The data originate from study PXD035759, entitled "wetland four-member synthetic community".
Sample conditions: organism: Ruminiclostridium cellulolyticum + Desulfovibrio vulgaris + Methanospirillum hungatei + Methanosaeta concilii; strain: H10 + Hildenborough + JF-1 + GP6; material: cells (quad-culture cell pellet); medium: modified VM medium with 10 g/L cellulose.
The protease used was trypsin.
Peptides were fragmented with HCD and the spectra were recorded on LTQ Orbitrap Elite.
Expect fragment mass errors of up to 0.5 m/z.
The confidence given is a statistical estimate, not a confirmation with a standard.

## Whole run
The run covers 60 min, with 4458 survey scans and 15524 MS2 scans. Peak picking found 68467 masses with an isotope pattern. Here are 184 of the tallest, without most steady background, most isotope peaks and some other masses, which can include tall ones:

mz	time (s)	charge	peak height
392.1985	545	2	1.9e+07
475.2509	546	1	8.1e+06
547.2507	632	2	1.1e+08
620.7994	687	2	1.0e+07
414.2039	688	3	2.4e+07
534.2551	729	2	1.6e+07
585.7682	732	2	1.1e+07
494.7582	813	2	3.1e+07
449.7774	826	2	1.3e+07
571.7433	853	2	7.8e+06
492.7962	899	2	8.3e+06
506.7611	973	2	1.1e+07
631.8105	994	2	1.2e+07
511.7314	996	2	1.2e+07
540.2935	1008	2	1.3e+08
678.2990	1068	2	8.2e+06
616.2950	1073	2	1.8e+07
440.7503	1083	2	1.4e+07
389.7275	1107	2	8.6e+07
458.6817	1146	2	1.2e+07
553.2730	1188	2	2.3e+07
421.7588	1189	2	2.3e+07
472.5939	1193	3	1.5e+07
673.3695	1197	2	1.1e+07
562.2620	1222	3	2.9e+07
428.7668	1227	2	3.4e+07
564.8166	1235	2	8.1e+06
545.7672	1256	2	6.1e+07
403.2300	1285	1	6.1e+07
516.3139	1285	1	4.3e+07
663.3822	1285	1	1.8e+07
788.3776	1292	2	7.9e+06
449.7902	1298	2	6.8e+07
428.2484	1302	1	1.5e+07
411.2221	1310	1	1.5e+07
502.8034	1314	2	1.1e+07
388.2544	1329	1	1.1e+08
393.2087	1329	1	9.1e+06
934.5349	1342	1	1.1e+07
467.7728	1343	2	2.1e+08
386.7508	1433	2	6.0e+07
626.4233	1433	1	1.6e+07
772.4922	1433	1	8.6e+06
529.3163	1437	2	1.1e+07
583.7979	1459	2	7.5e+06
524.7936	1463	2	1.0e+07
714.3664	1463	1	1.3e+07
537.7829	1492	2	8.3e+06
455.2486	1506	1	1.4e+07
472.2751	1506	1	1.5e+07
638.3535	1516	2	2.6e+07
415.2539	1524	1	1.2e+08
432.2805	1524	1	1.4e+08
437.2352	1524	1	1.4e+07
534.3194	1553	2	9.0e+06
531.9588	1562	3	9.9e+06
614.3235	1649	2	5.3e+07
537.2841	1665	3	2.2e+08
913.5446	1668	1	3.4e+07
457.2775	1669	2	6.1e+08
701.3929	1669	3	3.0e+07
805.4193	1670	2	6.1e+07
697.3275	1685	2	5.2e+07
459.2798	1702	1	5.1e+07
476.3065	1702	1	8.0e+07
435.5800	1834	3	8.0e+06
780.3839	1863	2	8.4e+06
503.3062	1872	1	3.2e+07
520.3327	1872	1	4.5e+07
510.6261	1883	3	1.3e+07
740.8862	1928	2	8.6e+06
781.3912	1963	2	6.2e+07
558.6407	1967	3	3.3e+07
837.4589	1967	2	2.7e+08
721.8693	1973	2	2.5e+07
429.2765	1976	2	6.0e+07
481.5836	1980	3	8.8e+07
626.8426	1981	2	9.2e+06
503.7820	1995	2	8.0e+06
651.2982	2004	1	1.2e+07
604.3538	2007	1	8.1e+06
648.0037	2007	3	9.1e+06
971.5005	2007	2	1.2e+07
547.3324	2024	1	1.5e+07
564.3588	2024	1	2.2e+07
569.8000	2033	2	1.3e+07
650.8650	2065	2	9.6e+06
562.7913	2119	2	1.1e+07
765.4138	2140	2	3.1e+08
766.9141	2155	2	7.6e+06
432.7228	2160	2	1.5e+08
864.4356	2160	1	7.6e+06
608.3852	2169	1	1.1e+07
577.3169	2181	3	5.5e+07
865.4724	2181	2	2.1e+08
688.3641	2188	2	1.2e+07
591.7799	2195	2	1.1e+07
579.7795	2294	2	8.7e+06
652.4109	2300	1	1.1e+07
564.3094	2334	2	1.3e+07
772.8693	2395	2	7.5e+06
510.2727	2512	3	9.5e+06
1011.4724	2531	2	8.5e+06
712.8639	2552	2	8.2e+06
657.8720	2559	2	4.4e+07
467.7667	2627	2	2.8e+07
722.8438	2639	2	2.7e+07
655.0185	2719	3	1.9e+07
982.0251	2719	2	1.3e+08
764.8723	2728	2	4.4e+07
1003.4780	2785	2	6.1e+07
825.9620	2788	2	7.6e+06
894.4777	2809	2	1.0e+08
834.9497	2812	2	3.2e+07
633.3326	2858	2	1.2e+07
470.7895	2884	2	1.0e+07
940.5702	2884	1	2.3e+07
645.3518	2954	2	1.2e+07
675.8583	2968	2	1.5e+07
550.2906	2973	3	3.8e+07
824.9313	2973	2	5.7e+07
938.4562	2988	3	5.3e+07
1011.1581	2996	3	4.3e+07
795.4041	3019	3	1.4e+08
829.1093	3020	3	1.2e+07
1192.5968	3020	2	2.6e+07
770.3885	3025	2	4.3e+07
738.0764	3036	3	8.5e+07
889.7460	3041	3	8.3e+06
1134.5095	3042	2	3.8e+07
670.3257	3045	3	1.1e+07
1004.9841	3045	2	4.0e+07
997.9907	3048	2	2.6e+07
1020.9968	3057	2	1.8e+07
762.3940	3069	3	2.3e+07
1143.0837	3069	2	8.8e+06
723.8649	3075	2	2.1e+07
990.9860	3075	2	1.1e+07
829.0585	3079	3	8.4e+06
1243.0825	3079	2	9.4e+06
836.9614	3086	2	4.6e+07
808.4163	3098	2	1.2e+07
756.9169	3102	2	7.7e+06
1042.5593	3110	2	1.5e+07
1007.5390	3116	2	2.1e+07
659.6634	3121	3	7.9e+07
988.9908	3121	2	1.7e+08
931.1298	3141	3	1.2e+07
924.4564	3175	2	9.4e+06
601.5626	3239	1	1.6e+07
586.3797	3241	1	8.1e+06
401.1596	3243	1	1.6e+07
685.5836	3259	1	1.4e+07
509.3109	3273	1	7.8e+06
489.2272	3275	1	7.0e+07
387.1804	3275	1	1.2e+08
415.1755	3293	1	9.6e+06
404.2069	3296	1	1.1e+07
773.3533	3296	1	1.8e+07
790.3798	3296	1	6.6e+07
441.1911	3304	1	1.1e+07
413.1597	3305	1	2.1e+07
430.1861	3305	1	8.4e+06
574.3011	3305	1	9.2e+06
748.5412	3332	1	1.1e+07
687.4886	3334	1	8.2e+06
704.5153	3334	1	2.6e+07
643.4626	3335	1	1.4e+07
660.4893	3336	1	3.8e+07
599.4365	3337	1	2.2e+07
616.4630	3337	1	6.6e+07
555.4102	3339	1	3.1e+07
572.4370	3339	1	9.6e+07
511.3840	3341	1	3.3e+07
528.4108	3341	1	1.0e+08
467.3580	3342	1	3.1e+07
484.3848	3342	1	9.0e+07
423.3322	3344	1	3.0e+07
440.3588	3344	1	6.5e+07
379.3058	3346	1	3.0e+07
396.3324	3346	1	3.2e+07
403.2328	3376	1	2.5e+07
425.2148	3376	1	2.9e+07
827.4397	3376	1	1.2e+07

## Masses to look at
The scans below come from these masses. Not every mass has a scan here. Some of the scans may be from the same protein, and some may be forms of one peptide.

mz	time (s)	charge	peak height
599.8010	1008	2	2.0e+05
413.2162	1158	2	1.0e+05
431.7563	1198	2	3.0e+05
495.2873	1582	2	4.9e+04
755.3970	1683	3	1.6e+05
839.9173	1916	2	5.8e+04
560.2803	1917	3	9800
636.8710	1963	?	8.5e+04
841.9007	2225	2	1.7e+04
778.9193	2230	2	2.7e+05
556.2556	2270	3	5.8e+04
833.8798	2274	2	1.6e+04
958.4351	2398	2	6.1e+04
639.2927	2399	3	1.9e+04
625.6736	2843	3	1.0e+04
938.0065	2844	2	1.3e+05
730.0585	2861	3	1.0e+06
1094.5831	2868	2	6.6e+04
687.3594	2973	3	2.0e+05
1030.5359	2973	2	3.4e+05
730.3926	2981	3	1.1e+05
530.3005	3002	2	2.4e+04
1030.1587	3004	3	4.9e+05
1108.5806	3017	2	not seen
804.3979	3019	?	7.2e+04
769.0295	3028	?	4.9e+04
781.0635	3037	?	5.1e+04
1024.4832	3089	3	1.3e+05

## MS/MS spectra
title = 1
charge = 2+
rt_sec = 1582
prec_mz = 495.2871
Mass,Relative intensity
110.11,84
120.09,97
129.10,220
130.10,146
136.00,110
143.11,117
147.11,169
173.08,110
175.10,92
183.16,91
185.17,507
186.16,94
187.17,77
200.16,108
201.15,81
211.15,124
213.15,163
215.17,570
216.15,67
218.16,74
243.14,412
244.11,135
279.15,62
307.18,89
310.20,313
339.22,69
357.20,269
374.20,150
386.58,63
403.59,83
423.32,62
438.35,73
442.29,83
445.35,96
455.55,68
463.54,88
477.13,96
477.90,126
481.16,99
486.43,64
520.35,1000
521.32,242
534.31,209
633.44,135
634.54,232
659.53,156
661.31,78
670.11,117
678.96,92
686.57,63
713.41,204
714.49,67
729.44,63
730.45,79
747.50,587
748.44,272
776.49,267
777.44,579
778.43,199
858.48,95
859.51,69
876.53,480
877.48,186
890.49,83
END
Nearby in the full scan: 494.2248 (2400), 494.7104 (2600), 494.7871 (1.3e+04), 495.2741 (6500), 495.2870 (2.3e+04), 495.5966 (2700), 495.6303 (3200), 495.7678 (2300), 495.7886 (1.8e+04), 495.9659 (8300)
Assigned peaks: {"147.11": "y1 +K", "310.20": "y2 +Y", "423.32": "y3 +I", "520.35": "y4 +P", "633.44": "y5 +I", "747.50": "y6 +N", "876.53": "y7 +E", "243.14": "b2 +IE", "357.20": "b3 +N", "129.10": "y1-H2O", "729.44": "y6-H2O", "730.45": "y6-NH3", "858.48": "y7-H2O", "339.22": "b3-H2O", "215.17": "a2", "442.29": "a4", "486.43": "p-H2O^2+", "136.00": "imm. Y", "521.32": "y4 isotope", "748.44": "y6 isotope", "877.48": "y7 isotope"}
Best candidate: IENIPIYK - 0.99

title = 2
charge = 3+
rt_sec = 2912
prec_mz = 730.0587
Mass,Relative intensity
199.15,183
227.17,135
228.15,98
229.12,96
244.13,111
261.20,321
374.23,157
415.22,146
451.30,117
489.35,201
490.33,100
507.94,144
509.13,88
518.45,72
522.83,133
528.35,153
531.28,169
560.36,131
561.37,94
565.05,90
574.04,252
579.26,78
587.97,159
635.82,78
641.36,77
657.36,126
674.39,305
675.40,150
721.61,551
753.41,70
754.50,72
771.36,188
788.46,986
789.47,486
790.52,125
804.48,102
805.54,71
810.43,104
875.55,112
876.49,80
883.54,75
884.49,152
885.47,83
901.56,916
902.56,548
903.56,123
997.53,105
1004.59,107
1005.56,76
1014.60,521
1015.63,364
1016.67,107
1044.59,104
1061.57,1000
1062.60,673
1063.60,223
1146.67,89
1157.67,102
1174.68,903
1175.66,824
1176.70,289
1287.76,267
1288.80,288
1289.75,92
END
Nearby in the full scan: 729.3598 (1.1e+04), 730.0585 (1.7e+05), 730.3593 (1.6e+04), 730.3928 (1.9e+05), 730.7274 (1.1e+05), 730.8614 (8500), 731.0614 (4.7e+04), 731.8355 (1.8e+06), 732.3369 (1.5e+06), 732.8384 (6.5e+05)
Assigned peaks: {"261.20": "y2 +NK", "374.23": "y3 +I", "489.35": "y4 +D", "560.36": "y5 +A", "674.39": "y6 +N", "788.46": "y7 +N", "901.56": "y8 +L", "451.30": "y8^2+", "1014.60": "y9 +I", "507.94": "y9^2+", "518.45": "b4", "804.48": "b7 +NGD", "875.55": "b8 +A", "1004.59": "b9 +E", "1061.57": "b10 +G", "531.28": "b10^2+", "1174.68": "b11 +I", "587.97": "b11^2+", "1287.76": "b12 +I", "244.13": "y2-NH3", "884.49": "y8-NH3", "997.53": "y9-NH3", "1044.59": "b10-NH3", "1157.67": "b11-NH3", "657.36": "y12^2+ or y6-NH3", "675.40": "y6 isotope", "789.47": "y7 isotope", "876.49": "b8 isotope", "885.47": "y8-NH3 isotope", "902.56": "y8 isotope", "1005.56": "b9 isotope", "1015.63": "y9 isotope", "1062.60": "b10 isotope", "1175.66": "b11 isotope"}
Best candidate: KYLLNGDAEGIILNNADINK - 0.99

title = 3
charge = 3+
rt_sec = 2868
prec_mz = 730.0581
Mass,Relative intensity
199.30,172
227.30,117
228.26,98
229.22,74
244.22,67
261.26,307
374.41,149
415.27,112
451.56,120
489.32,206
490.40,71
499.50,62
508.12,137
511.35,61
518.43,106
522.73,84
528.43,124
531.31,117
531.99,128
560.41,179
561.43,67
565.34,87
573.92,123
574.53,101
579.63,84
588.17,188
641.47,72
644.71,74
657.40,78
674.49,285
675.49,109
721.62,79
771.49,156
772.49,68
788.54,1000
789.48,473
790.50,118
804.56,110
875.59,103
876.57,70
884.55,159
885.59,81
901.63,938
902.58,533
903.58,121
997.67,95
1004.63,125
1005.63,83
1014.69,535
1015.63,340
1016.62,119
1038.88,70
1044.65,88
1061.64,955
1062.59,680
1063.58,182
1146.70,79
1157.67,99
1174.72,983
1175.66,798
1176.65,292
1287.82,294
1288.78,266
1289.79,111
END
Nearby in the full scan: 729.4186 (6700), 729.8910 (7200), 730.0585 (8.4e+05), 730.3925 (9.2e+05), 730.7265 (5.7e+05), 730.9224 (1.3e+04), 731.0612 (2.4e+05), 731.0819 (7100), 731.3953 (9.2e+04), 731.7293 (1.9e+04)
The same precursor as scan 2. The peaks in common include that scan's y4, y5, y6, y7, y8, y8^2+, y9 and y9^2+.
Assigned peaks: {"261.26": "y2 +NK", "374.41": "y3 +I", "489.32": "y4 +D", "560.41": "y5 +A", "674.49": "y6 +N", "788.54": "y7 +N", "901.63": "y8 +L", "451.56": "y8^2+", "1014.69": "y9 +I", "508.12": "y9^2+", "518.43": "b4", "804.56": "b7 +NGD", "875.59": "b8 +A", "1004.63": "b9 +E", "1061.64": "b10 +G", "531.31": "b10^2+", "1174.72": "b11 +I", "588.17": "b11^2+", "1287.82": "b12 +I", "644.71": "b12^2+", "244.22": "y2-NH3", "771.49": "y7-NH3", "884.55": "y8-NH3", "997.67": "y9-NH3", "1044.65": "b10-NH3", "1157.67": "b11-NH3", "1146.70": "a11", "561.43": "y5 isotope", "675.49": "y6 isotope", "772.49": "y7-NH3 isotope", "789.48": "y7 isotope", "876.57": "b8 isotope", "885.59": "y8-NH3 isotope", "902.58": "y8 isotope", "1005.63": "b9 isotope", "1015.63": "y9 isotope", "1062.59": "b10 isotope", "1175.66": "b11 isotope", "1288.78": "b12 isotope"}
Best candidate: KYLLNGDAEGIILNNADINK - 0.99

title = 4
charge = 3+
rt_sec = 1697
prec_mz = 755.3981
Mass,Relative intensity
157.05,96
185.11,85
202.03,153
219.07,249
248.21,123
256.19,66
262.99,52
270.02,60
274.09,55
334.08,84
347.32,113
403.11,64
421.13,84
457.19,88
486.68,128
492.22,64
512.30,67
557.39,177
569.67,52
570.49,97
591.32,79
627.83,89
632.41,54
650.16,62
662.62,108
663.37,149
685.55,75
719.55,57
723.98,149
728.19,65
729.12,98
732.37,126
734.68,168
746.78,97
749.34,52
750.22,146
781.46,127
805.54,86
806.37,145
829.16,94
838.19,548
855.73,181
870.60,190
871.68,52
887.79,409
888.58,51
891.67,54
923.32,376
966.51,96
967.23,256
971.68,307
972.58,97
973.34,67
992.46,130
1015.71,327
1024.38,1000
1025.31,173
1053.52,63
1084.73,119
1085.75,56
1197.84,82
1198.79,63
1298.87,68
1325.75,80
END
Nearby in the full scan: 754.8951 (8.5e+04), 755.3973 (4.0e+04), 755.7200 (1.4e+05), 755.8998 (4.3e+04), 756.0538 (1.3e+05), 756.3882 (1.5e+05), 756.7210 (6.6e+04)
Assigned peaks: none
Best candidate: unassigned

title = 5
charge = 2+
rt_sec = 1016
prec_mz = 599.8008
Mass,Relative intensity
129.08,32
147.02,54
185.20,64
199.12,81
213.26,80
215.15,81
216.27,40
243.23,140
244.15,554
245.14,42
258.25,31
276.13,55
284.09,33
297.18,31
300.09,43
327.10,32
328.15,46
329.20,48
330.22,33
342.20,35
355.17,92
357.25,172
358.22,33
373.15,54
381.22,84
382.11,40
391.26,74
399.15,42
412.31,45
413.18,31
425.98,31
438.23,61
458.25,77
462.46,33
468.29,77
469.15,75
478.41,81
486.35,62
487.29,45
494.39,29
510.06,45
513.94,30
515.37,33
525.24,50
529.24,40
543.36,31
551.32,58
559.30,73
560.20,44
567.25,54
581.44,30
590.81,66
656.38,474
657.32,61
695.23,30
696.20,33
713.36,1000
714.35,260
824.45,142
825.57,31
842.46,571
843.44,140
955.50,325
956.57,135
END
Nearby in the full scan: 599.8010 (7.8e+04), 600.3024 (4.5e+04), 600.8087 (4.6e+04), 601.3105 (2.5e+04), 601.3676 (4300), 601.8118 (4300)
Assigned peaks: {"276.13": "y2 +EK", "391.26": "y3 +D", "559.30": "y5 +PA", "656.38": "y6 +P", "713.36": "y7 +G", "842.46": "y8 +E", "955.50": "y9 +L", "478.41": "y9^2+", "244.15": "b3 +SGV", "357.25": "b4 +L", "486.35": "b5 +E", "543.36": "b6 +G", "258.25": "y2-H2O", "824.45": "y8-H2O", "468.29": "b5-H2O", "525.24": "b6-H2O", "458.25": "a5", "358.22": "b4 isotope", "657.32": "y6 isotope", "714.35": "y7 isotope", "825.57": "y8-H2O isotope", "843.44": "y8 isotope", "956.57": "y9 isotope"}
Best candidate: SGVLEGPPADEK - 0.99

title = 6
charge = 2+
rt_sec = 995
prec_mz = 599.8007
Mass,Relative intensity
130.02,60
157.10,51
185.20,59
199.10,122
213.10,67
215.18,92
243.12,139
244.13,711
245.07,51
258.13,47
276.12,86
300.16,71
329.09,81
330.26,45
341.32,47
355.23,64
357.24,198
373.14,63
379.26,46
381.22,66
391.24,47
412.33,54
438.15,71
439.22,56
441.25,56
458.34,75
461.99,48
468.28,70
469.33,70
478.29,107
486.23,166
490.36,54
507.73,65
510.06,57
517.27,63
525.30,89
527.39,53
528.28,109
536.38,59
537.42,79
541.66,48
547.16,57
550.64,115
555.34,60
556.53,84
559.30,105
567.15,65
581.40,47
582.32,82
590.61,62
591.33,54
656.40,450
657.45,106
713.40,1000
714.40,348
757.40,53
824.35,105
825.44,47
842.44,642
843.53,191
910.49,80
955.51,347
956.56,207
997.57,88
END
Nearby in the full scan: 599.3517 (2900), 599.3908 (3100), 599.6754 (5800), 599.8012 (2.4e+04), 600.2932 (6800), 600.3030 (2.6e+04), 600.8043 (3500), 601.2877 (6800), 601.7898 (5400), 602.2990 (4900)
The same precursor as scan 5 and at about the same time. The peaks in common include scan 5's y2, y3, y5, y6, y7, y8, y9 and y9^2+.
Assigned peaks: {"276.12": "y2 +EK", "391.24": "y3 +D", "559.30": "y5 +PA", "656.40": "y6 +P", "713.40": "y7 +G", "842.44": "y8 +E", "955.51": "y9 +L", "478.29": "y9^2+", "556.53": "y11^2+ +GV", "244.13": "b3 +SGV", "357.24": "b4 +L", "486.23": "b5 +E", "130.02": "y1-NH3", "258.13": "y2-H2O", "373.14": "y3-H2O", "824.35": "y8-H2O", "468.28": "b5-H2O", "525.30": "b6-H2O", "458.34": "a5", "657.45": "y6 isotope", "714.40": "y7 isotope", "843.53": "y8 isotope", "956.56": "y9 isotope"}
Best candidate: SGVLEGPPADEK - 0.99

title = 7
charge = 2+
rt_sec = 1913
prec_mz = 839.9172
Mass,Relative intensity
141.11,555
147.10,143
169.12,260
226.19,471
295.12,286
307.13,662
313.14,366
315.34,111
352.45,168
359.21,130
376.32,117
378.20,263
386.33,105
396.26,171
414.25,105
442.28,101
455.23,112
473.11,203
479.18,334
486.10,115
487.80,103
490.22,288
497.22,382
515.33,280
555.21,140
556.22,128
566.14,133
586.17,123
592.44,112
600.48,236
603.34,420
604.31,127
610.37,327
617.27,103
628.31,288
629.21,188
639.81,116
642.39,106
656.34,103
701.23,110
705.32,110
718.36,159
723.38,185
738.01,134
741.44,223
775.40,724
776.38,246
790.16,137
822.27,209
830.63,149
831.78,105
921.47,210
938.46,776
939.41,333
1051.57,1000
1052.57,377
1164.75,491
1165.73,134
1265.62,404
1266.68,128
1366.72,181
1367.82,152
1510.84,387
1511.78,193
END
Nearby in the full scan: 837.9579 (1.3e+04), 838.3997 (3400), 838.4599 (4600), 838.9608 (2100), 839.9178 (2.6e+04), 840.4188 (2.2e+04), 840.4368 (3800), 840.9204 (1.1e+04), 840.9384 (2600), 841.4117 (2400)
Assigned peaks: {"147.10": "y1 +K", "376.32": "y3 +ND", "490.22": "y4 +N", "603.34": "y5 +L", "718.36": "y6 +D", "775.40": "y7 +G", "938.46": "y8 +Y", "1051.57": "y9 +L", "1164.75": "y10 +I", "1265.62": "y11 +T", "1366.72": "y12 +T", "1510.84": "y14 +GS", "169.12": "b2 +PA", "226.19": "b3 +G", "313.14": "b4 +S", "414.25": "b5 +T", "515.33": "b6 +T", "628.31": "b7 +I", "741.44": "b8 +L", "359.21": "y3-NH3", "921.47": "y8-NH3", "295.12": "b4-H2O", "396.26": "b5-H2O", "497.22": "b6-H2O", "610.37": "b7-H2O", "723.38": "b8-H2O", "141.11": "a2", "386.33": "a5", "604.31": "y5 isotope", "776.38": "y7 isotope", "939.41": "y8 isotope", "1052.57": "y9 isotope", "1165.73": "y10 isotope", "1266.68": "y11 isotope", "1367.82": "y12 isotope", "1511.78": "y14 isotope"}
Best candidate: PAGSTTILYGDLNNDK - 0.99

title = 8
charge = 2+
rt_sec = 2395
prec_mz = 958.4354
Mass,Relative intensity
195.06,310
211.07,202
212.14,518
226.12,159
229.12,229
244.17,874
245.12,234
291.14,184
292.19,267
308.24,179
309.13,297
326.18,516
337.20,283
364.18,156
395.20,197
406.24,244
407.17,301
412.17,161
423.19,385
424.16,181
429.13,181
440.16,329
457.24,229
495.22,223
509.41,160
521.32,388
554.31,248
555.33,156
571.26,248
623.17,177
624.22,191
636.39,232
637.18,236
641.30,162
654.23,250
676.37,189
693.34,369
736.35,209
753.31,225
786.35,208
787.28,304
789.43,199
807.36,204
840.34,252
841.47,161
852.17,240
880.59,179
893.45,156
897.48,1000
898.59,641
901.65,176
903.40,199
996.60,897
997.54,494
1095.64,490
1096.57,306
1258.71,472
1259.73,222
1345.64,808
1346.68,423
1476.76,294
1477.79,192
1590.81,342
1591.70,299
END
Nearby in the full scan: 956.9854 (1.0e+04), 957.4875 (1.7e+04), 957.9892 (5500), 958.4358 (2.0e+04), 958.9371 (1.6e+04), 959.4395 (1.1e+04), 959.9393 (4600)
Assigned peaks: {"244.17": "y2 +PK", "407.17": "y3 +Y", "521.32": "y4 +N", "636.39": "y5 +D", "693.34": "y6 +G", "840.34": "y7 +F", "897.48": "y8 +G", "996.60": "y9 +V", "1095.64": "y10 +V", "1258.71": "y11 +Y", "1345.64": "y12 +S", "1476.76": "y13 +M", "1590.81": "y14 +N", "901.65": "y16^2+ +PN", "212.14": "b2 +NP", "326.18": "b3 +N", "440.16": "b4 +N", "571.26": "b5 +M", "226.12": "y2-H2O", "676.37": "y6-NH3", "195.06": "b2-NH3", "308.24": "b3-H2O", "309.13": "b3-NH3", "423.19": "b4-NH3", "554.31": "b5-NH3", "641.30": "b6-NH3", "903.40": "b8-NH3", "412.17": "a4", "841.47": "y7 isotope", "898.59": "y8 isotope", "997.54": "y9 isotope", "1096.57": "y10 isotope", "1259.73": "y11 isotope", "1346.68": "y12 isotope", "1477.79": "y13 isotope", "1591.70": "y14 isotope"}
Best candidate: NPNNMSYVVGFGDNYPK - 0.99

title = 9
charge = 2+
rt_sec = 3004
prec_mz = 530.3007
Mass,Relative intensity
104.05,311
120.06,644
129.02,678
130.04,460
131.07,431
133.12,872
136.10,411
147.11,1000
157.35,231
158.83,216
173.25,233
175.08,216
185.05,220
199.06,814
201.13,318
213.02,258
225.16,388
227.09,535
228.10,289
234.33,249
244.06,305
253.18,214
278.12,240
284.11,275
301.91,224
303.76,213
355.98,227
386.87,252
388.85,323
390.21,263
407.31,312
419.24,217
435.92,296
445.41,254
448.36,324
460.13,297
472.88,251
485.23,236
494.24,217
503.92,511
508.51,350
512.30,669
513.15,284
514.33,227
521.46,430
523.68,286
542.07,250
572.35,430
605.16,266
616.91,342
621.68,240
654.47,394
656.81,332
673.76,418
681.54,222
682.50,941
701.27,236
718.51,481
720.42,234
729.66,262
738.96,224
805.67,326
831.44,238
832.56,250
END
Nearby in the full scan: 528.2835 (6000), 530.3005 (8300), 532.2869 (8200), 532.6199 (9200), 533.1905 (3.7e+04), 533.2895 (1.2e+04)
Assigned peaks: none
Best candidate: none found

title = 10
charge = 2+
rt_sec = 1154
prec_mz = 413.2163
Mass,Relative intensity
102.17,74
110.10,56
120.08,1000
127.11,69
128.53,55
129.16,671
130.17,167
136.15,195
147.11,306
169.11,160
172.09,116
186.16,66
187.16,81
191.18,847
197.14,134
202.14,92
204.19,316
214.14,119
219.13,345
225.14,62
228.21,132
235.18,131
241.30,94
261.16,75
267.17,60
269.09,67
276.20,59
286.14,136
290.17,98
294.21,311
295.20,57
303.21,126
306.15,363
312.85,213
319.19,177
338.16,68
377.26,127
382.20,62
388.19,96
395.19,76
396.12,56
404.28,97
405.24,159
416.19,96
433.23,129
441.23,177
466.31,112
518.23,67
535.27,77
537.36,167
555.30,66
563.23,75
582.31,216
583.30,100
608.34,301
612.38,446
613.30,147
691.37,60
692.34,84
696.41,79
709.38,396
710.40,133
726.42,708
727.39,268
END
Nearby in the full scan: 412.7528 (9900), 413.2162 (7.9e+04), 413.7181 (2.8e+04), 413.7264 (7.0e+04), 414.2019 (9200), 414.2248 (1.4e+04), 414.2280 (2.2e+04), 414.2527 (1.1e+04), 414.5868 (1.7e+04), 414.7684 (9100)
Assigned peaks: {"147.11": "y1 +K", "294.21": "y2 +F", "441.23": "y3 +F", "555.30": "y4 +N", "612.38": "y5 +G", "726.42": "y6 +N", "214.14": "b2 +VN", "129.16": "y1-H2O", "276.20": "y2-H2O", "197.14": "b2-NH3", "186.16": "a2", "404.28": "p-H2O^2+", "120.08": "imm. F", "613.30": "y5 isotope", "727.39": "y6 isotope"}
Best candidate: VNGNFFK - 0.98

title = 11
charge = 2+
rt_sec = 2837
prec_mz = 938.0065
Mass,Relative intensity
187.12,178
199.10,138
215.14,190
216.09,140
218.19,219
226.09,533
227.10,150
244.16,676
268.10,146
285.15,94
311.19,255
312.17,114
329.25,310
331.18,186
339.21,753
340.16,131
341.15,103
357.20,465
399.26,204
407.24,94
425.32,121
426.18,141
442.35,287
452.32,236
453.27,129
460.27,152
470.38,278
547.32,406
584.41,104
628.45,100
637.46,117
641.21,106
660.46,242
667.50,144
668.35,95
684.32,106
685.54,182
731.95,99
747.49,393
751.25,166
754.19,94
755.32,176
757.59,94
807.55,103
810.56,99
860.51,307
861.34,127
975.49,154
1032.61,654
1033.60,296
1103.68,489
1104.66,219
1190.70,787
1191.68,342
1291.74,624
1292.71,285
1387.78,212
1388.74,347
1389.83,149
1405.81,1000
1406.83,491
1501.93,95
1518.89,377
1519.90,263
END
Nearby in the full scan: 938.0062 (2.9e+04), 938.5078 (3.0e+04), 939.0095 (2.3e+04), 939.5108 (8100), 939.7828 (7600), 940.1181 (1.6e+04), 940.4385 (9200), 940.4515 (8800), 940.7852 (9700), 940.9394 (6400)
Assigned peaks: {"218.19": "y2 +AK", "331.18": "y3 +I", "460.27": "y4 +E", "547.32": "y5 +S", "660.46": "y6 +I", "747.49": "y7 +S", "860.51": "y8 +L", "975.49": "y9 +D", "1032.61": "y10 +G", "1103.68": "y11 +A", "1190.70": "y12 +S", "1291.74": "y13 +T", "1405.81": "y14 +N", "1518.89": "y15 +L", "244.16": "b3 +AAT", "357.20": "b4 +L", "470.38": "b5 +L", "584.41": "b6 +N", "685.54": "b7 +T", "1388.74": "y14-NH3", "807.55": "y16-H2O^2+", "226.09": "b3-H2O", "339.21": "b4-H2O", "452.32": "b5-H2O", "667.50": "b7-H2O", "329.25": "a4", "442.35": "a5 or y4-H2O", "1387.78": "y14-H2O or a15", "861.34": "y8 isotope", "1033.60": "y10 isotope", "1104.66": "y11 isotope", "1191.68": "y12 isotope", "1292.71": "y13 isotope", "1389.83": "y14-NH3 isotope", "1406.83": "y14 isotope", "1519.90": "y15 isotope"}
Best candidate: AATLLNTSAGDLSISEIAK - 0.99

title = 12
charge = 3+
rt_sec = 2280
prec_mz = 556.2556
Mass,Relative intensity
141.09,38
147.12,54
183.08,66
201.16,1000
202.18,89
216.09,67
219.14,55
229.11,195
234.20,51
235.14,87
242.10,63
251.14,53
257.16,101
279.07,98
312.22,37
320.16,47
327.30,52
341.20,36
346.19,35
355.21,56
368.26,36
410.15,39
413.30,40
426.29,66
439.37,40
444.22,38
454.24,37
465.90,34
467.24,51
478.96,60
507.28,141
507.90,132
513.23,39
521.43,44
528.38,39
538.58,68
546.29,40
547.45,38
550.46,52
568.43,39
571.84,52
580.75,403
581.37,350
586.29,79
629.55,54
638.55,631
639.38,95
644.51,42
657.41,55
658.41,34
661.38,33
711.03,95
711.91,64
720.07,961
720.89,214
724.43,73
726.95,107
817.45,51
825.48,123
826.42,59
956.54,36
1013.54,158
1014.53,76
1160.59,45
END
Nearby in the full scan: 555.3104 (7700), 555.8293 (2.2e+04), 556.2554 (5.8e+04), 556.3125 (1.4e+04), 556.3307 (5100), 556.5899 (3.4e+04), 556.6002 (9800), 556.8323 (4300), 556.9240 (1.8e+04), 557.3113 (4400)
Assigned peaks: {"147.12": "y1 +K", "234.20": "y2 +S", "724.43": "y6", "825.48": "y7 +T", "956.54": "y8 +M", "478.96": "y8^2+", "1013.54": "y9 +G", "1160.59": "y10 +F", "580.75": "y10^2+", "638.55": "y11^2+ +D", "720.07": "y12^2+ +Y", "229.11": "b2 +DL", "711.03": "y12-H2O^2+", "201.16": "a2", "507.28": "b4 or y9^2+", "826.42": "y7 isotope", "1014.53": "y9 isotope"}
Best candidate: DLYDFGMTYRGNSK - 0.99

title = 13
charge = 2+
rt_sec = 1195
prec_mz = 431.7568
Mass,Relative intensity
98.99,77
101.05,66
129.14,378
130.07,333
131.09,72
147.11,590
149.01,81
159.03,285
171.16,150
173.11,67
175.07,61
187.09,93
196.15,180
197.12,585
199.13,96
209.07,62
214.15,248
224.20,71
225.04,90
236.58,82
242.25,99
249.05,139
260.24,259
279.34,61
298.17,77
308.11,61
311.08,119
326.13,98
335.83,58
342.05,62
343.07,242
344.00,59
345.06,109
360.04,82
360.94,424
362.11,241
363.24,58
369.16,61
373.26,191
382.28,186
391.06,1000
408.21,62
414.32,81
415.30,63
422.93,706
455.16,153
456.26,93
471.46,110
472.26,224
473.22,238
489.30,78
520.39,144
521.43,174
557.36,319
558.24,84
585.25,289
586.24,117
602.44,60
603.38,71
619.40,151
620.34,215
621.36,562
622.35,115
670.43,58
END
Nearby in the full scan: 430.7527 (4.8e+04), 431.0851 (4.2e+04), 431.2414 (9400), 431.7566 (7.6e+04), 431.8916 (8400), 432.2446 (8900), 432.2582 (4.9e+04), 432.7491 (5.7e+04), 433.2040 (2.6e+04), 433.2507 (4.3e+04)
Assigned peaks: {"147.11": "y1 +K", "260.24": "y2 +I", "373.26": "y3 +L", "520.39": "y4 +M(+15.99)", "621.36": "y5 +T", "242.25": "b2 +QI", "343.07": "b3 +T", "129.14": "y1-H2O", "224.20": "b2-H2O", "225.04": "b2-NH3", "326.13": "b3-NH3", "472.26": "b4-H2O", "473.22": "b4-NH3", "585.25": "b5-H2O", "101.05": "a1", "214.15": "a2", "422.93": "p-H2O^2+", "586.24": "b5-H2O isotope", "622.35": "y5 isotope"}
Best candidate: QITM(+15.99)LIK - 0.99

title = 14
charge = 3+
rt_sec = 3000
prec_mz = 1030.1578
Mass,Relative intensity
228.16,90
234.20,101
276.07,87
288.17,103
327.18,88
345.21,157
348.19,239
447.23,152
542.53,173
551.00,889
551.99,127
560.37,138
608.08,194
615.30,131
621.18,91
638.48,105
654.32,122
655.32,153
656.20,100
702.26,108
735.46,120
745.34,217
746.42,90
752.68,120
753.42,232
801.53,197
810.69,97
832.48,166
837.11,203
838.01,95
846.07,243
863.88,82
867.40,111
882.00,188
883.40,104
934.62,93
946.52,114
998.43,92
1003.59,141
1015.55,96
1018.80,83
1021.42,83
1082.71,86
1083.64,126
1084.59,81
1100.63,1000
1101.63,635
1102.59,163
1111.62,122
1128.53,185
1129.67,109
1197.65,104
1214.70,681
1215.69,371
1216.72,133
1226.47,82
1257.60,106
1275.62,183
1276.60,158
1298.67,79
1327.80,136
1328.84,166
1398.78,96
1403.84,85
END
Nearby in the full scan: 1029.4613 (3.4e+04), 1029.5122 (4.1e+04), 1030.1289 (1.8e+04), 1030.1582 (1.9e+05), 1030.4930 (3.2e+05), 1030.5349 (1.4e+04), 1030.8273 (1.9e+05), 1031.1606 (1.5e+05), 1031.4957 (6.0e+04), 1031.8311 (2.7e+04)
Assigned peaks: {"234.20": "y2 +SK", "348.19": "y3 +N", "447.23": "y4 +V", "560.37": "y5 +L", "745.34": "y8 +GGA", "832.48": "y9 +S", "946.52": "y10 +N", "1003.59": "y11 +G", "1100.63": "y12 +P", "551.00": "y12^2+", "1214.70": "y13 +N", "608.08": "y13^2+", "1327.80": "y14 +I", "1398.78": "y15 +A", "735.46": "y16^2+ +A", "228.16": "b2 +QV", "615.30": "b6", "1015.55": "b10", "1128.53": "b11 +L", "1275.62": "b12 +F", "810.69": "b15^2+ +QTD", "846.07": "b16^2+ +A", "1197.65": "y13-NH3", "654.32": "b7-H2O", "655.32": "b7-NH3", "883.40": "b9-NH3", "998.43": "b10-NH3", "1257.60": "b12-H2O", "801.53": "b15-H2O^2+", "837.11": "b16-H2O^2+", "746.42": "y8 isotope", "1101.63": "y12 isotope", "1129.67": "b11 isotope", "1215.69": "y13 isotope", "1276.60": "b12 isotope"}
Best candidate: QVDTGNGPMDLFQTDAAINPGNSGGALVNSK - 0.99

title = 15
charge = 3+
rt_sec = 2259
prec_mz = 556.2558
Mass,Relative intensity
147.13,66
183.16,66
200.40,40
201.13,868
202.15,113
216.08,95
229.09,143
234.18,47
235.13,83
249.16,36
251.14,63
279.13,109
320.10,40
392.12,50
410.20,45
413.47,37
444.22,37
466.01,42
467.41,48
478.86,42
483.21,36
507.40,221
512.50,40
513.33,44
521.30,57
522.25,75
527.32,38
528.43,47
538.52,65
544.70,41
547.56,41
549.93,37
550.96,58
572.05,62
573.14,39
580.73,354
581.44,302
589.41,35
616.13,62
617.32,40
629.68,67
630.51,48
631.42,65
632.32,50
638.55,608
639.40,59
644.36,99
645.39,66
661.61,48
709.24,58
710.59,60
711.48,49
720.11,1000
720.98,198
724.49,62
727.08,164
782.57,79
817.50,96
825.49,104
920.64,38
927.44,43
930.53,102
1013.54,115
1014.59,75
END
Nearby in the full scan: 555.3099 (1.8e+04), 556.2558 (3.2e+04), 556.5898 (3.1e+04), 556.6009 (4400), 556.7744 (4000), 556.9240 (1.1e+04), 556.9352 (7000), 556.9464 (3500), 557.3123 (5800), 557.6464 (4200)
Same precursor as scan 12 and at about the same time. The peaks in common include that scan's y2, y6, y7, y8^2+, y9, y10^2+, y11^2+ and y12^2+.
Assigned peaks: {"147.13": "y1 +K", "234.18": "y2 +S", "724.49": "y6", "825.49": "y7 +T", "478.86": "y8^2+ +M", "1013.54": "y9 +G", "580.73": "y10^2+ +F", "638.55": "y11^2+ +D", "720.11": "y12^2+ +Y", "229.09": "b2 +DL", "201.13": "a2", "507.40": "y9^2+ or b4", "1014.59": "y9 isotope"}
Best candidate: DLYDFGMTYRGNSK - 0.99

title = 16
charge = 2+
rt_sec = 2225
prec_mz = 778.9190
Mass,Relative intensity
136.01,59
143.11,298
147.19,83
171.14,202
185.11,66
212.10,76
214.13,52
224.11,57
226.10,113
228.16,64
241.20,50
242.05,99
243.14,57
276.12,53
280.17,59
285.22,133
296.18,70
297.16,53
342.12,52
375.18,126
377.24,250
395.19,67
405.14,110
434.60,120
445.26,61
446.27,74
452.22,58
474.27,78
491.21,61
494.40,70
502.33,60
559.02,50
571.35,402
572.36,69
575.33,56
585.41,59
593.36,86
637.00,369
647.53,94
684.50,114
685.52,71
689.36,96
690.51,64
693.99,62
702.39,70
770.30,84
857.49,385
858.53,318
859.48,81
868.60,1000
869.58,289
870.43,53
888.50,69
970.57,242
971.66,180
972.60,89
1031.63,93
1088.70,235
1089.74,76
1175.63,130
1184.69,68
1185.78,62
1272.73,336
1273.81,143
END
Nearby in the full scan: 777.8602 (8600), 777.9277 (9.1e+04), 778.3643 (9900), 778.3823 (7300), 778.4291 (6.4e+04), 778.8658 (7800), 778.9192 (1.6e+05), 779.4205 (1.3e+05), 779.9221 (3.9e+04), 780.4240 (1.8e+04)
Assigned peaks: {"147.19": "y1 +K", "276.12": "y2 +E", "375.18": "y3 +V", "474.27": "y4 +V", "571.35": "y5 +P", "684.50": "y6 +L", "868.60": "y8 +PS", "1031.63": "y9 +Y", "1088.70": "y10 +G", "1175.63": "y11 +S", "1272.73": "y12 +P", "637.00": "y12^2+", "693.99": "y13^2+ +N", "171.14": "b2 +GI", "285.22": "b3 +N", "689.36": "b7", "377.24": "y7-H2O^2+", "452.22": "b5-NH3", "143.11": "a2", "770.30": "p-H2O^2+", "136.01": "imm. Y", "572.36": "y5 isotope", "869.58": "y8 isotope", "1089.74": "y10 isotope", "1273.81": "y12 isotope"}
Best candidate: GINPSGYPSLPVVEK - 0.99

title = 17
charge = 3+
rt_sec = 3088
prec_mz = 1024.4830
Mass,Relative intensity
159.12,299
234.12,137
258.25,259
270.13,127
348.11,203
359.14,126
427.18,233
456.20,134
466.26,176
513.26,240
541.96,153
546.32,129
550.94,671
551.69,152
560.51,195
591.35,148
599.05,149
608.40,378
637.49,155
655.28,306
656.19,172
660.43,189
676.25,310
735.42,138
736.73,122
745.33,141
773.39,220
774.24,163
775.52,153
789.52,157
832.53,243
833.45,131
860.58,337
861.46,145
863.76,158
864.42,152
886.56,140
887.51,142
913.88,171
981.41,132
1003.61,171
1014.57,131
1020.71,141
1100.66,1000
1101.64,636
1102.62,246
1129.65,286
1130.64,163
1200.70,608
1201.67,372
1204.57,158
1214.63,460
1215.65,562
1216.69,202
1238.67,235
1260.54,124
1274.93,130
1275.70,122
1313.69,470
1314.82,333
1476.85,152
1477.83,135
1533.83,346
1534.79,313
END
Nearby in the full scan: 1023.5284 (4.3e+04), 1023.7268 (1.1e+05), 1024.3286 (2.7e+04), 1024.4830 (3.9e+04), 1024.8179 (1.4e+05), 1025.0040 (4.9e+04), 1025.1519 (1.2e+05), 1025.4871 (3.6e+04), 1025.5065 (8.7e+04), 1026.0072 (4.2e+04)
Against scan 14, the neutral mass is about 17.02 Da lighter. Recurring here: scan 14's y3, y8, y9, y11, y12, y12^2+, y13 and y16^2+.
Assigned peaks: {"234.12": "y2 +SK", "348.11": "y3 +N", "745.33": "y8", "832.53": "y9 +S", "1003.61": "y11 +GN", "1100.66": "y12 +P", "550.94": "y12^2+", "1214.63": "y13 +N", "735.42": "y16^2+ +AAI", "427.18": "b4", "655.28": "b7 +GNG", "466.26": "b5-H2O", "456.20": "a5", "981.41": "b10-NH3 or y20^2+", "656.19": "b7 isotope", "833.45": "y9 isotope", "1101.64": "y12 isotope"}
Best candidate: (-17.03)-QVDTGNGPMDLFQTDAAINPGNSGGALVNSK - 0.90

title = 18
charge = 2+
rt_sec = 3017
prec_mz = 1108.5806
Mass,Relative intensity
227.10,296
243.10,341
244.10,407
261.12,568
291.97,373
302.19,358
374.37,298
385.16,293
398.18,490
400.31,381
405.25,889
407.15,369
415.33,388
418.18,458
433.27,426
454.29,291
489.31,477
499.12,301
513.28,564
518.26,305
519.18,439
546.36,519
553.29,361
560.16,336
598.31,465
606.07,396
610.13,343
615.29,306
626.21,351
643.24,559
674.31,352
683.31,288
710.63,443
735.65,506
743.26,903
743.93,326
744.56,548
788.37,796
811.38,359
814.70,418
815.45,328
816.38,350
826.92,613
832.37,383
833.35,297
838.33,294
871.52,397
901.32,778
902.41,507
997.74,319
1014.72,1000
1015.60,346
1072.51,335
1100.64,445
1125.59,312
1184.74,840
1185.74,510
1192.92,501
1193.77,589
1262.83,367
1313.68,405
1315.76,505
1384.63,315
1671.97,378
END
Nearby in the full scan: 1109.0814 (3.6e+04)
Compared with scan 2, the neutral mass is about 27.99 Da heavier. Recurring here: scan 2's y2, y3, y4, y6, y7 and y9. Moved by the same mass: that scan's b4 to 546.36, b7 to 832.37, b12 to 1315.76.
Assigned peaks: {"261.12": "y2 +NK", "374.37": "y3 +I", "489.31": "y4 +D", "674.31": "y6 +NA", "788.37": "y7 +N", "1014.72": "y9 +IL", "1184.74": "y11 +GI", "1313.68": "y12 +E", "1384.63": "y13 +A", "433.27": "b3 +(+27.99)-KYL", "546.36": "b4 +L", "832.37": "b7 +NGD", "1315.76": "b12", "302.19": "b2-H2O", "815.45": "b7-NH3", "405.25": "a3", "1015.60": "y9 isotope", "1185.74": "y11 isotope"}
Best candidate: (+27.99)-KYLLNGDAEGIILNNADINK - 0.90

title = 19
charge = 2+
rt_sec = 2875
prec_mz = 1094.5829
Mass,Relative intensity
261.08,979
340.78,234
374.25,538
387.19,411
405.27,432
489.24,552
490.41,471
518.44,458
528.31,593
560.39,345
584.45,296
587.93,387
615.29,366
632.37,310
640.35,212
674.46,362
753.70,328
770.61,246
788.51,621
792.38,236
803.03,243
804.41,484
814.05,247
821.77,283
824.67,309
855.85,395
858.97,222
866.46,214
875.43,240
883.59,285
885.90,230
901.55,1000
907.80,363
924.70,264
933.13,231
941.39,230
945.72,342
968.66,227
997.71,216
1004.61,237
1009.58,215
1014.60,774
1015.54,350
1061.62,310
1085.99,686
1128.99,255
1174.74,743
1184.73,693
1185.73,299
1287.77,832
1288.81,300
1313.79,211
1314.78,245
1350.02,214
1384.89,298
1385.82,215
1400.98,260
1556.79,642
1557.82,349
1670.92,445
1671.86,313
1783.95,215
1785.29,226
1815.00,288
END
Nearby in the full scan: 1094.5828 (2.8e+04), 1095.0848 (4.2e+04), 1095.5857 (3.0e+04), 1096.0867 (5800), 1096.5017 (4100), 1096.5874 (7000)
Same neutral mass as scan 3, in a different charge state and at about the same time. Recurring here: that scan's y2, y3, y4, y5, y6, y7, y8 and y9.
Assigned peaks: {"261.08": "y2 +NK", "374.25": "y3 +I", "489.24": "y4 +D", "560.39": "y5 +A", "674.46": "y6 +N", "788.51": "y7 +N", "901.55": "y8 +L", "1014.60": "y9 +I", "1184.73": "y11 +GI", "1313.79": "y12 +E", "1384.89": "y13 +A", "1556.79": "y15 +GD", "1670.92": "y16 +N", "1783.95": "y17 +L", "405.27": "b3 +KYL", "518.44": "b4 +L", "632.37": "b5 +N", "804.41": "b7 +GD", "875.43": "b8 +A", "1004.61": "b9 +E", "1061.62": "b10 +G", "1174.74": "b11 +I", "587.93": "b11^2+", "1287.77": "b12 +I", "1400.98": "b13 +L", "1815.00": "b17", "997.71": "y9-NH3", "387.19": "b3-H2O", "883.59": "y8-H2O or y17-H2O^2+", "1085.99": "p-H2O^2+", "1015.54": "y9 isotope", "1185.73": "y11 isotope", "1288.81": "b12 isotope", "1385.82": "y13 isotope", "1557.82": "y15 isotope", "1671.86": "y16 isotope"}
Best candidate: KYLLNGDAEGIILNNADINK - 0.99

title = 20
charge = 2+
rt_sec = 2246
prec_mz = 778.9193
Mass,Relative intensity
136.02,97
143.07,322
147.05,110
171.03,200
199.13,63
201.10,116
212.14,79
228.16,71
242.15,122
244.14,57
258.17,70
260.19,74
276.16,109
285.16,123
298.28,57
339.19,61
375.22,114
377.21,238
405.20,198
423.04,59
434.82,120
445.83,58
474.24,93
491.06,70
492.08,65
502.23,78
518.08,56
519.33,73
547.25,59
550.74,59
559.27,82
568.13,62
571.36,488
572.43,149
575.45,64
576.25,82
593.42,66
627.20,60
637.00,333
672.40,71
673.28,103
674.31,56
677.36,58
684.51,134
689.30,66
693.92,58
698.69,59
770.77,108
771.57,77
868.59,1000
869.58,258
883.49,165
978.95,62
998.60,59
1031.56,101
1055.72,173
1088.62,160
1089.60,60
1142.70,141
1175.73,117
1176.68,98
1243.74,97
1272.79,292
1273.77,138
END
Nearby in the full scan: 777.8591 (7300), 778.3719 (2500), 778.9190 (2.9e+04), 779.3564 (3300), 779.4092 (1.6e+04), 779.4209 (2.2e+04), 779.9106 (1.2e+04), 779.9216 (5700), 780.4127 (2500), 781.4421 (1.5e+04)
The same precursor as scan 16 and at about the same time. Recurring here: scan 16's y6, y8, y9, y10, y11, y12, y12^2+ and y13^2+.
Assigned peaks: {"147.05": "y1 +K", "276.16": "y2 +E", "375.22": "y3 +V", "474.24": "y4 +V", "571.36": "y5 +P", "684.51": "y6 +L", "868.59": "y8 +PS", "434.82": "y8^2+", "1031.56": "y9 +Y", "1088.62": "y10 +G", "1175.73": "y11 +S", "1272.79": "y12 +P", "637.00": "y12^2+", "693.92": "y13^2+ +N", "171.03": "b2 +GI", "285.16": "b3 +N", "689.30": "b7", "258.17": "y2-H2O", "377.21": "y7-H2O^2+", "672.40": "b7-NH3", "143.07": "a2", "770.77": "p-NH3^2+", "136.02": "imm. Y", "572.43": "y5 isotope", "869.58": "y8 isotope", "1089.60": "y10 isotope", "1176.68": "y11 isotope", "1273.77": "y12 isotope"}
Best candidate: GINPSGYPSLPVVEK - 0.99

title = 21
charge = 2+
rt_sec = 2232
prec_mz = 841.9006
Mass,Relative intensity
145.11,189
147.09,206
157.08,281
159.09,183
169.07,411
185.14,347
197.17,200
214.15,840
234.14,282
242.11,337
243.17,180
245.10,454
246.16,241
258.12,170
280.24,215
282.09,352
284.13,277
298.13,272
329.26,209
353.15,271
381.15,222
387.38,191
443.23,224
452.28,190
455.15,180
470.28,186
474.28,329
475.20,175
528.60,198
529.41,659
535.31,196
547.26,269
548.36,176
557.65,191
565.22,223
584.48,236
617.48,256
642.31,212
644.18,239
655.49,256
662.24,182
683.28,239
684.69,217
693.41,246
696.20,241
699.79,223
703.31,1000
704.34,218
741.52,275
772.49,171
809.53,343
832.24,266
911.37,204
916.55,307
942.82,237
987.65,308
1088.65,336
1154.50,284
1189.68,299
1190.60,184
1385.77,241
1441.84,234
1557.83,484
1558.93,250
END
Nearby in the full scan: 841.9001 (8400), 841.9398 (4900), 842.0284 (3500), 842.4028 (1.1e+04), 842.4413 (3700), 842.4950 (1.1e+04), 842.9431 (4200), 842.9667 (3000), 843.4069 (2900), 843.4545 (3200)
Assigned peaks: none
Best candidate: not identified

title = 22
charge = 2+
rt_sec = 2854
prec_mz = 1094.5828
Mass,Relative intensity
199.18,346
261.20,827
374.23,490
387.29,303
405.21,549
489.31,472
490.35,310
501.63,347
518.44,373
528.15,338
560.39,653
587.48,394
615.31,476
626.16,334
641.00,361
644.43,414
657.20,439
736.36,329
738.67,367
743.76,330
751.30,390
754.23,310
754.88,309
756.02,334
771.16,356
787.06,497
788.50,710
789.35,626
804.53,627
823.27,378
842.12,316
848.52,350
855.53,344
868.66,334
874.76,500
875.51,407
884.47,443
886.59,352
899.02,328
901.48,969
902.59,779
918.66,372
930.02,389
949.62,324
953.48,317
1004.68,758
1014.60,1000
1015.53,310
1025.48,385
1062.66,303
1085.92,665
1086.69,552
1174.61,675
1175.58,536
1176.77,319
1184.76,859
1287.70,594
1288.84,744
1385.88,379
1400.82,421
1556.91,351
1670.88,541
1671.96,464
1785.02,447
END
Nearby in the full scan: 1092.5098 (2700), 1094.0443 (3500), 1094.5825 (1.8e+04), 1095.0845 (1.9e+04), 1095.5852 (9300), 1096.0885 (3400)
Same precursor as scan 19 and at about the same time. Shared peaks include that scan's y4, y5, y7, y8, y9, y11, y15 and y16.
Assigned peaks: {"261.20": "y2 +NK", "374.23": "y3 +I", "489.31": "y4 +D", "560.39": "y5 +A", "788.50": "y7 +NN", "901.48": "y8 +L", "1014.60": "y9 +I", "1184.76": "y11 +GI", "1556.91": "y15", "1670.88": "y16 +N", "405.21": "b3 +KYL", "518.44": "b4 +L", "804.53": "b7 +NGD", "875.51": "b8 +A", "1004.68": "b9 +E", "1174.61": "b11 +GI", "1287.70": "b12 +I", "1400.82": "b13 +L", "387.29": "b3-H2O", "1085.92": "p-H2O^2+", "1015.53": "y9 isotope", "1175.58": "b11 isotope", "1671.96": "y16 isotope"}
Best candidate: KYLLNGDAEGIILNNADINK - 0.99

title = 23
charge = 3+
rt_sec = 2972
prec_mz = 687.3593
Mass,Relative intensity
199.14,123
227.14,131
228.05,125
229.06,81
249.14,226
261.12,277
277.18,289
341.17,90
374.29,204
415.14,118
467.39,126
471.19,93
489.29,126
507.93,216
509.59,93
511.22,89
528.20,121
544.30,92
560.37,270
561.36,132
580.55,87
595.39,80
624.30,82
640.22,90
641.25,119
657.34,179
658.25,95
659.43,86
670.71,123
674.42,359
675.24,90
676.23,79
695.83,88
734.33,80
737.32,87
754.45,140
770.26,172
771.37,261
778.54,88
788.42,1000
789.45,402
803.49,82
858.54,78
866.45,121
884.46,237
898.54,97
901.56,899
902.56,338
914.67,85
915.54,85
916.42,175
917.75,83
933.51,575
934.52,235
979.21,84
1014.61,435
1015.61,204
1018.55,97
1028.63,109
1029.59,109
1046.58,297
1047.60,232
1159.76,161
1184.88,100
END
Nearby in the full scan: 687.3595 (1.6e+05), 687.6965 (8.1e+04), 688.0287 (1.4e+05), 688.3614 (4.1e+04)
Against scan 22, the neutral mass is about 128.09 Da lighter. Recurring here: scan 22's y2, y3, y4, y5, y7, y8 and y9. Shifted by that mass: that scan's b3 to 277.18 (b2 here), b11 to 1046.58 (b10 here), b12 to 1159.76 (b11 here).
Assigned peaks: {"261.12": "y2 +NK", "374.29": "y3 +I", "489.29": "y4 +D", "560.37": "y5 +A", "674.42": "y6 +N", "788.42": "y7 +N", "901.56": "y8 +L", "1014.61": "y9 +I", "507.93": "y9^2+", "277.18": "b2 +YL", "933.51": "b9", "467.39": "b9^2+", "1046.58": "b10 +I", "1159.76": "b11 +I", "580.55": "b11^2+", "884.46": "y8-NH3", "544.30": "b5-NH3", "858.54": "b8-H2O", "249.14": "a2", "657.34": "y6-NH3 or y12^2+", "675.24": "y6 isotope", "789.45": "y7 isotope", "902.56": "y8 isotope", "934.52": "b9 isotope", "1015.61": "y9 isotope", "1047.60": "b10 isotope"}
Best candidate: YLLNGDAEGIILNNADINK - 0.99

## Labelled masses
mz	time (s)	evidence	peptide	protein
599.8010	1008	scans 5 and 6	SGVLEGPPADEK	Glucanase (B8I0N0)
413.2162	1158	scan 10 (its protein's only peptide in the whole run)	VNGNFFK	Knr4/Smi1-like domain-containing protein (B8I223) (rests on one peptide)
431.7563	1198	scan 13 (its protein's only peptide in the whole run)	QITM(+15.99)LIK	xseB (rests on one peptide)
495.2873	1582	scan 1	IENIPIYK	Glucanase (B8I0N0)
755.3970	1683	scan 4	unknown	-
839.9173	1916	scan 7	PAGSTTILYGDLNNDK	Glucanase (B8I0N0)
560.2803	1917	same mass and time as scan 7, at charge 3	PAGSTTILYGDLNNDK	Glucanase (B8I0N0)
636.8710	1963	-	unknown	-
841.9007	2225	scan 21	unknown	-
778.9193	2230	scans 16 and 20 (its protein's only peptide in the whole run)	GINPSGYPSLPVVEK	Beta sliding clamp (B8I3R3) (rests on one peptide)
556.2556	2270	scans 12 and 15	DLYDFGMTYRGNSK	Glucanase (B8I0N0)
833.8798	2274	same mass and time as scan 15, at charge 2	DLYDFGMTYRGNSK	Glucanase (B8I0N0)
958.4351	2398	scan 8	NPNNMSYVVGFGDNYPK	Glucanase (B8I0N0)
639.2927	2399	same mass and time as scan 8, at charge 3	NPNNMSYVVGFGDNYPK	Glucanase (B8I0N0)
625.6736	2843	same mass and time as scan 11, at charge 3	AATLLNTSAGDLSISEIAK	Peptidase S1 and S6 chymotrypsin/Hap (B8I8V2)
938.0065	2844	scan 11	AATLLNTSAGDLSISEIAK	Peptidase S1 and S6 chymotrypsin/Hap (B8I8V2)
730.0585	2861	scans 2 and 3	KYLLNGDAEGIILNNADINK	Glucanase (B8I0N0)
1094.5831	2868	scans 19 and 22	KYLLNGDAEGIILNNADINK	Glucanase (B8I0N0)
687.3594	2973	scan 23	YLLNGDAEGIILNNADINK	Glucanase (B8I0N0)
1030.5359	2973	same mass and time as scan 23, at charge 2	YLLNGDAEGIILNNADINK	Glucanase (B8I0N0)
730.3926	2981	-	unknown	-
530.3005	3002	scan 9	unknown	-
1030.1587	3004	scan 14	QVDTGNGPMDLFQTDAAINPGNSGGALVNSK	Peptidase S1 and S6 chymotrypsin/Hap (B8I8V2)
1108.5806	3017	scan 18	(+27.99)-KYLLNGDAEGIILNNADINK	Glucanase (B8I0N0)
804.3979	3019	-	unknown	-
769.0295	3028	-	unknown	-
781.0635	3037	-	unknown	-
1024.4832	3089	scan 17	(-17.03)-QVDTGNGPMDLFQTDAAINPGNSGGALVNSK	Peptidase S1 and S6 chymotrypsin/Hap (B8I8V2)

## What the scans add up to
- Scans 1, 2, 3, 5, 6, 7, 8, 12, 15, 18, 19, 22 and 23: 7 peptides of Glucanase (Ccel_1249, B8I0N0). These scans cover residues 210-223, 368-384, 392-403, 604-611, 621-636 and 648-667 of its 686 residues.
- Scans 11, 14 and 17: 2 peptides of Peptidase S1 and S6 chymotrypsin/Hap (Ccel_2990, B8I8V2). These scans cover residues 99-117 and 259-289 of its 428 residues.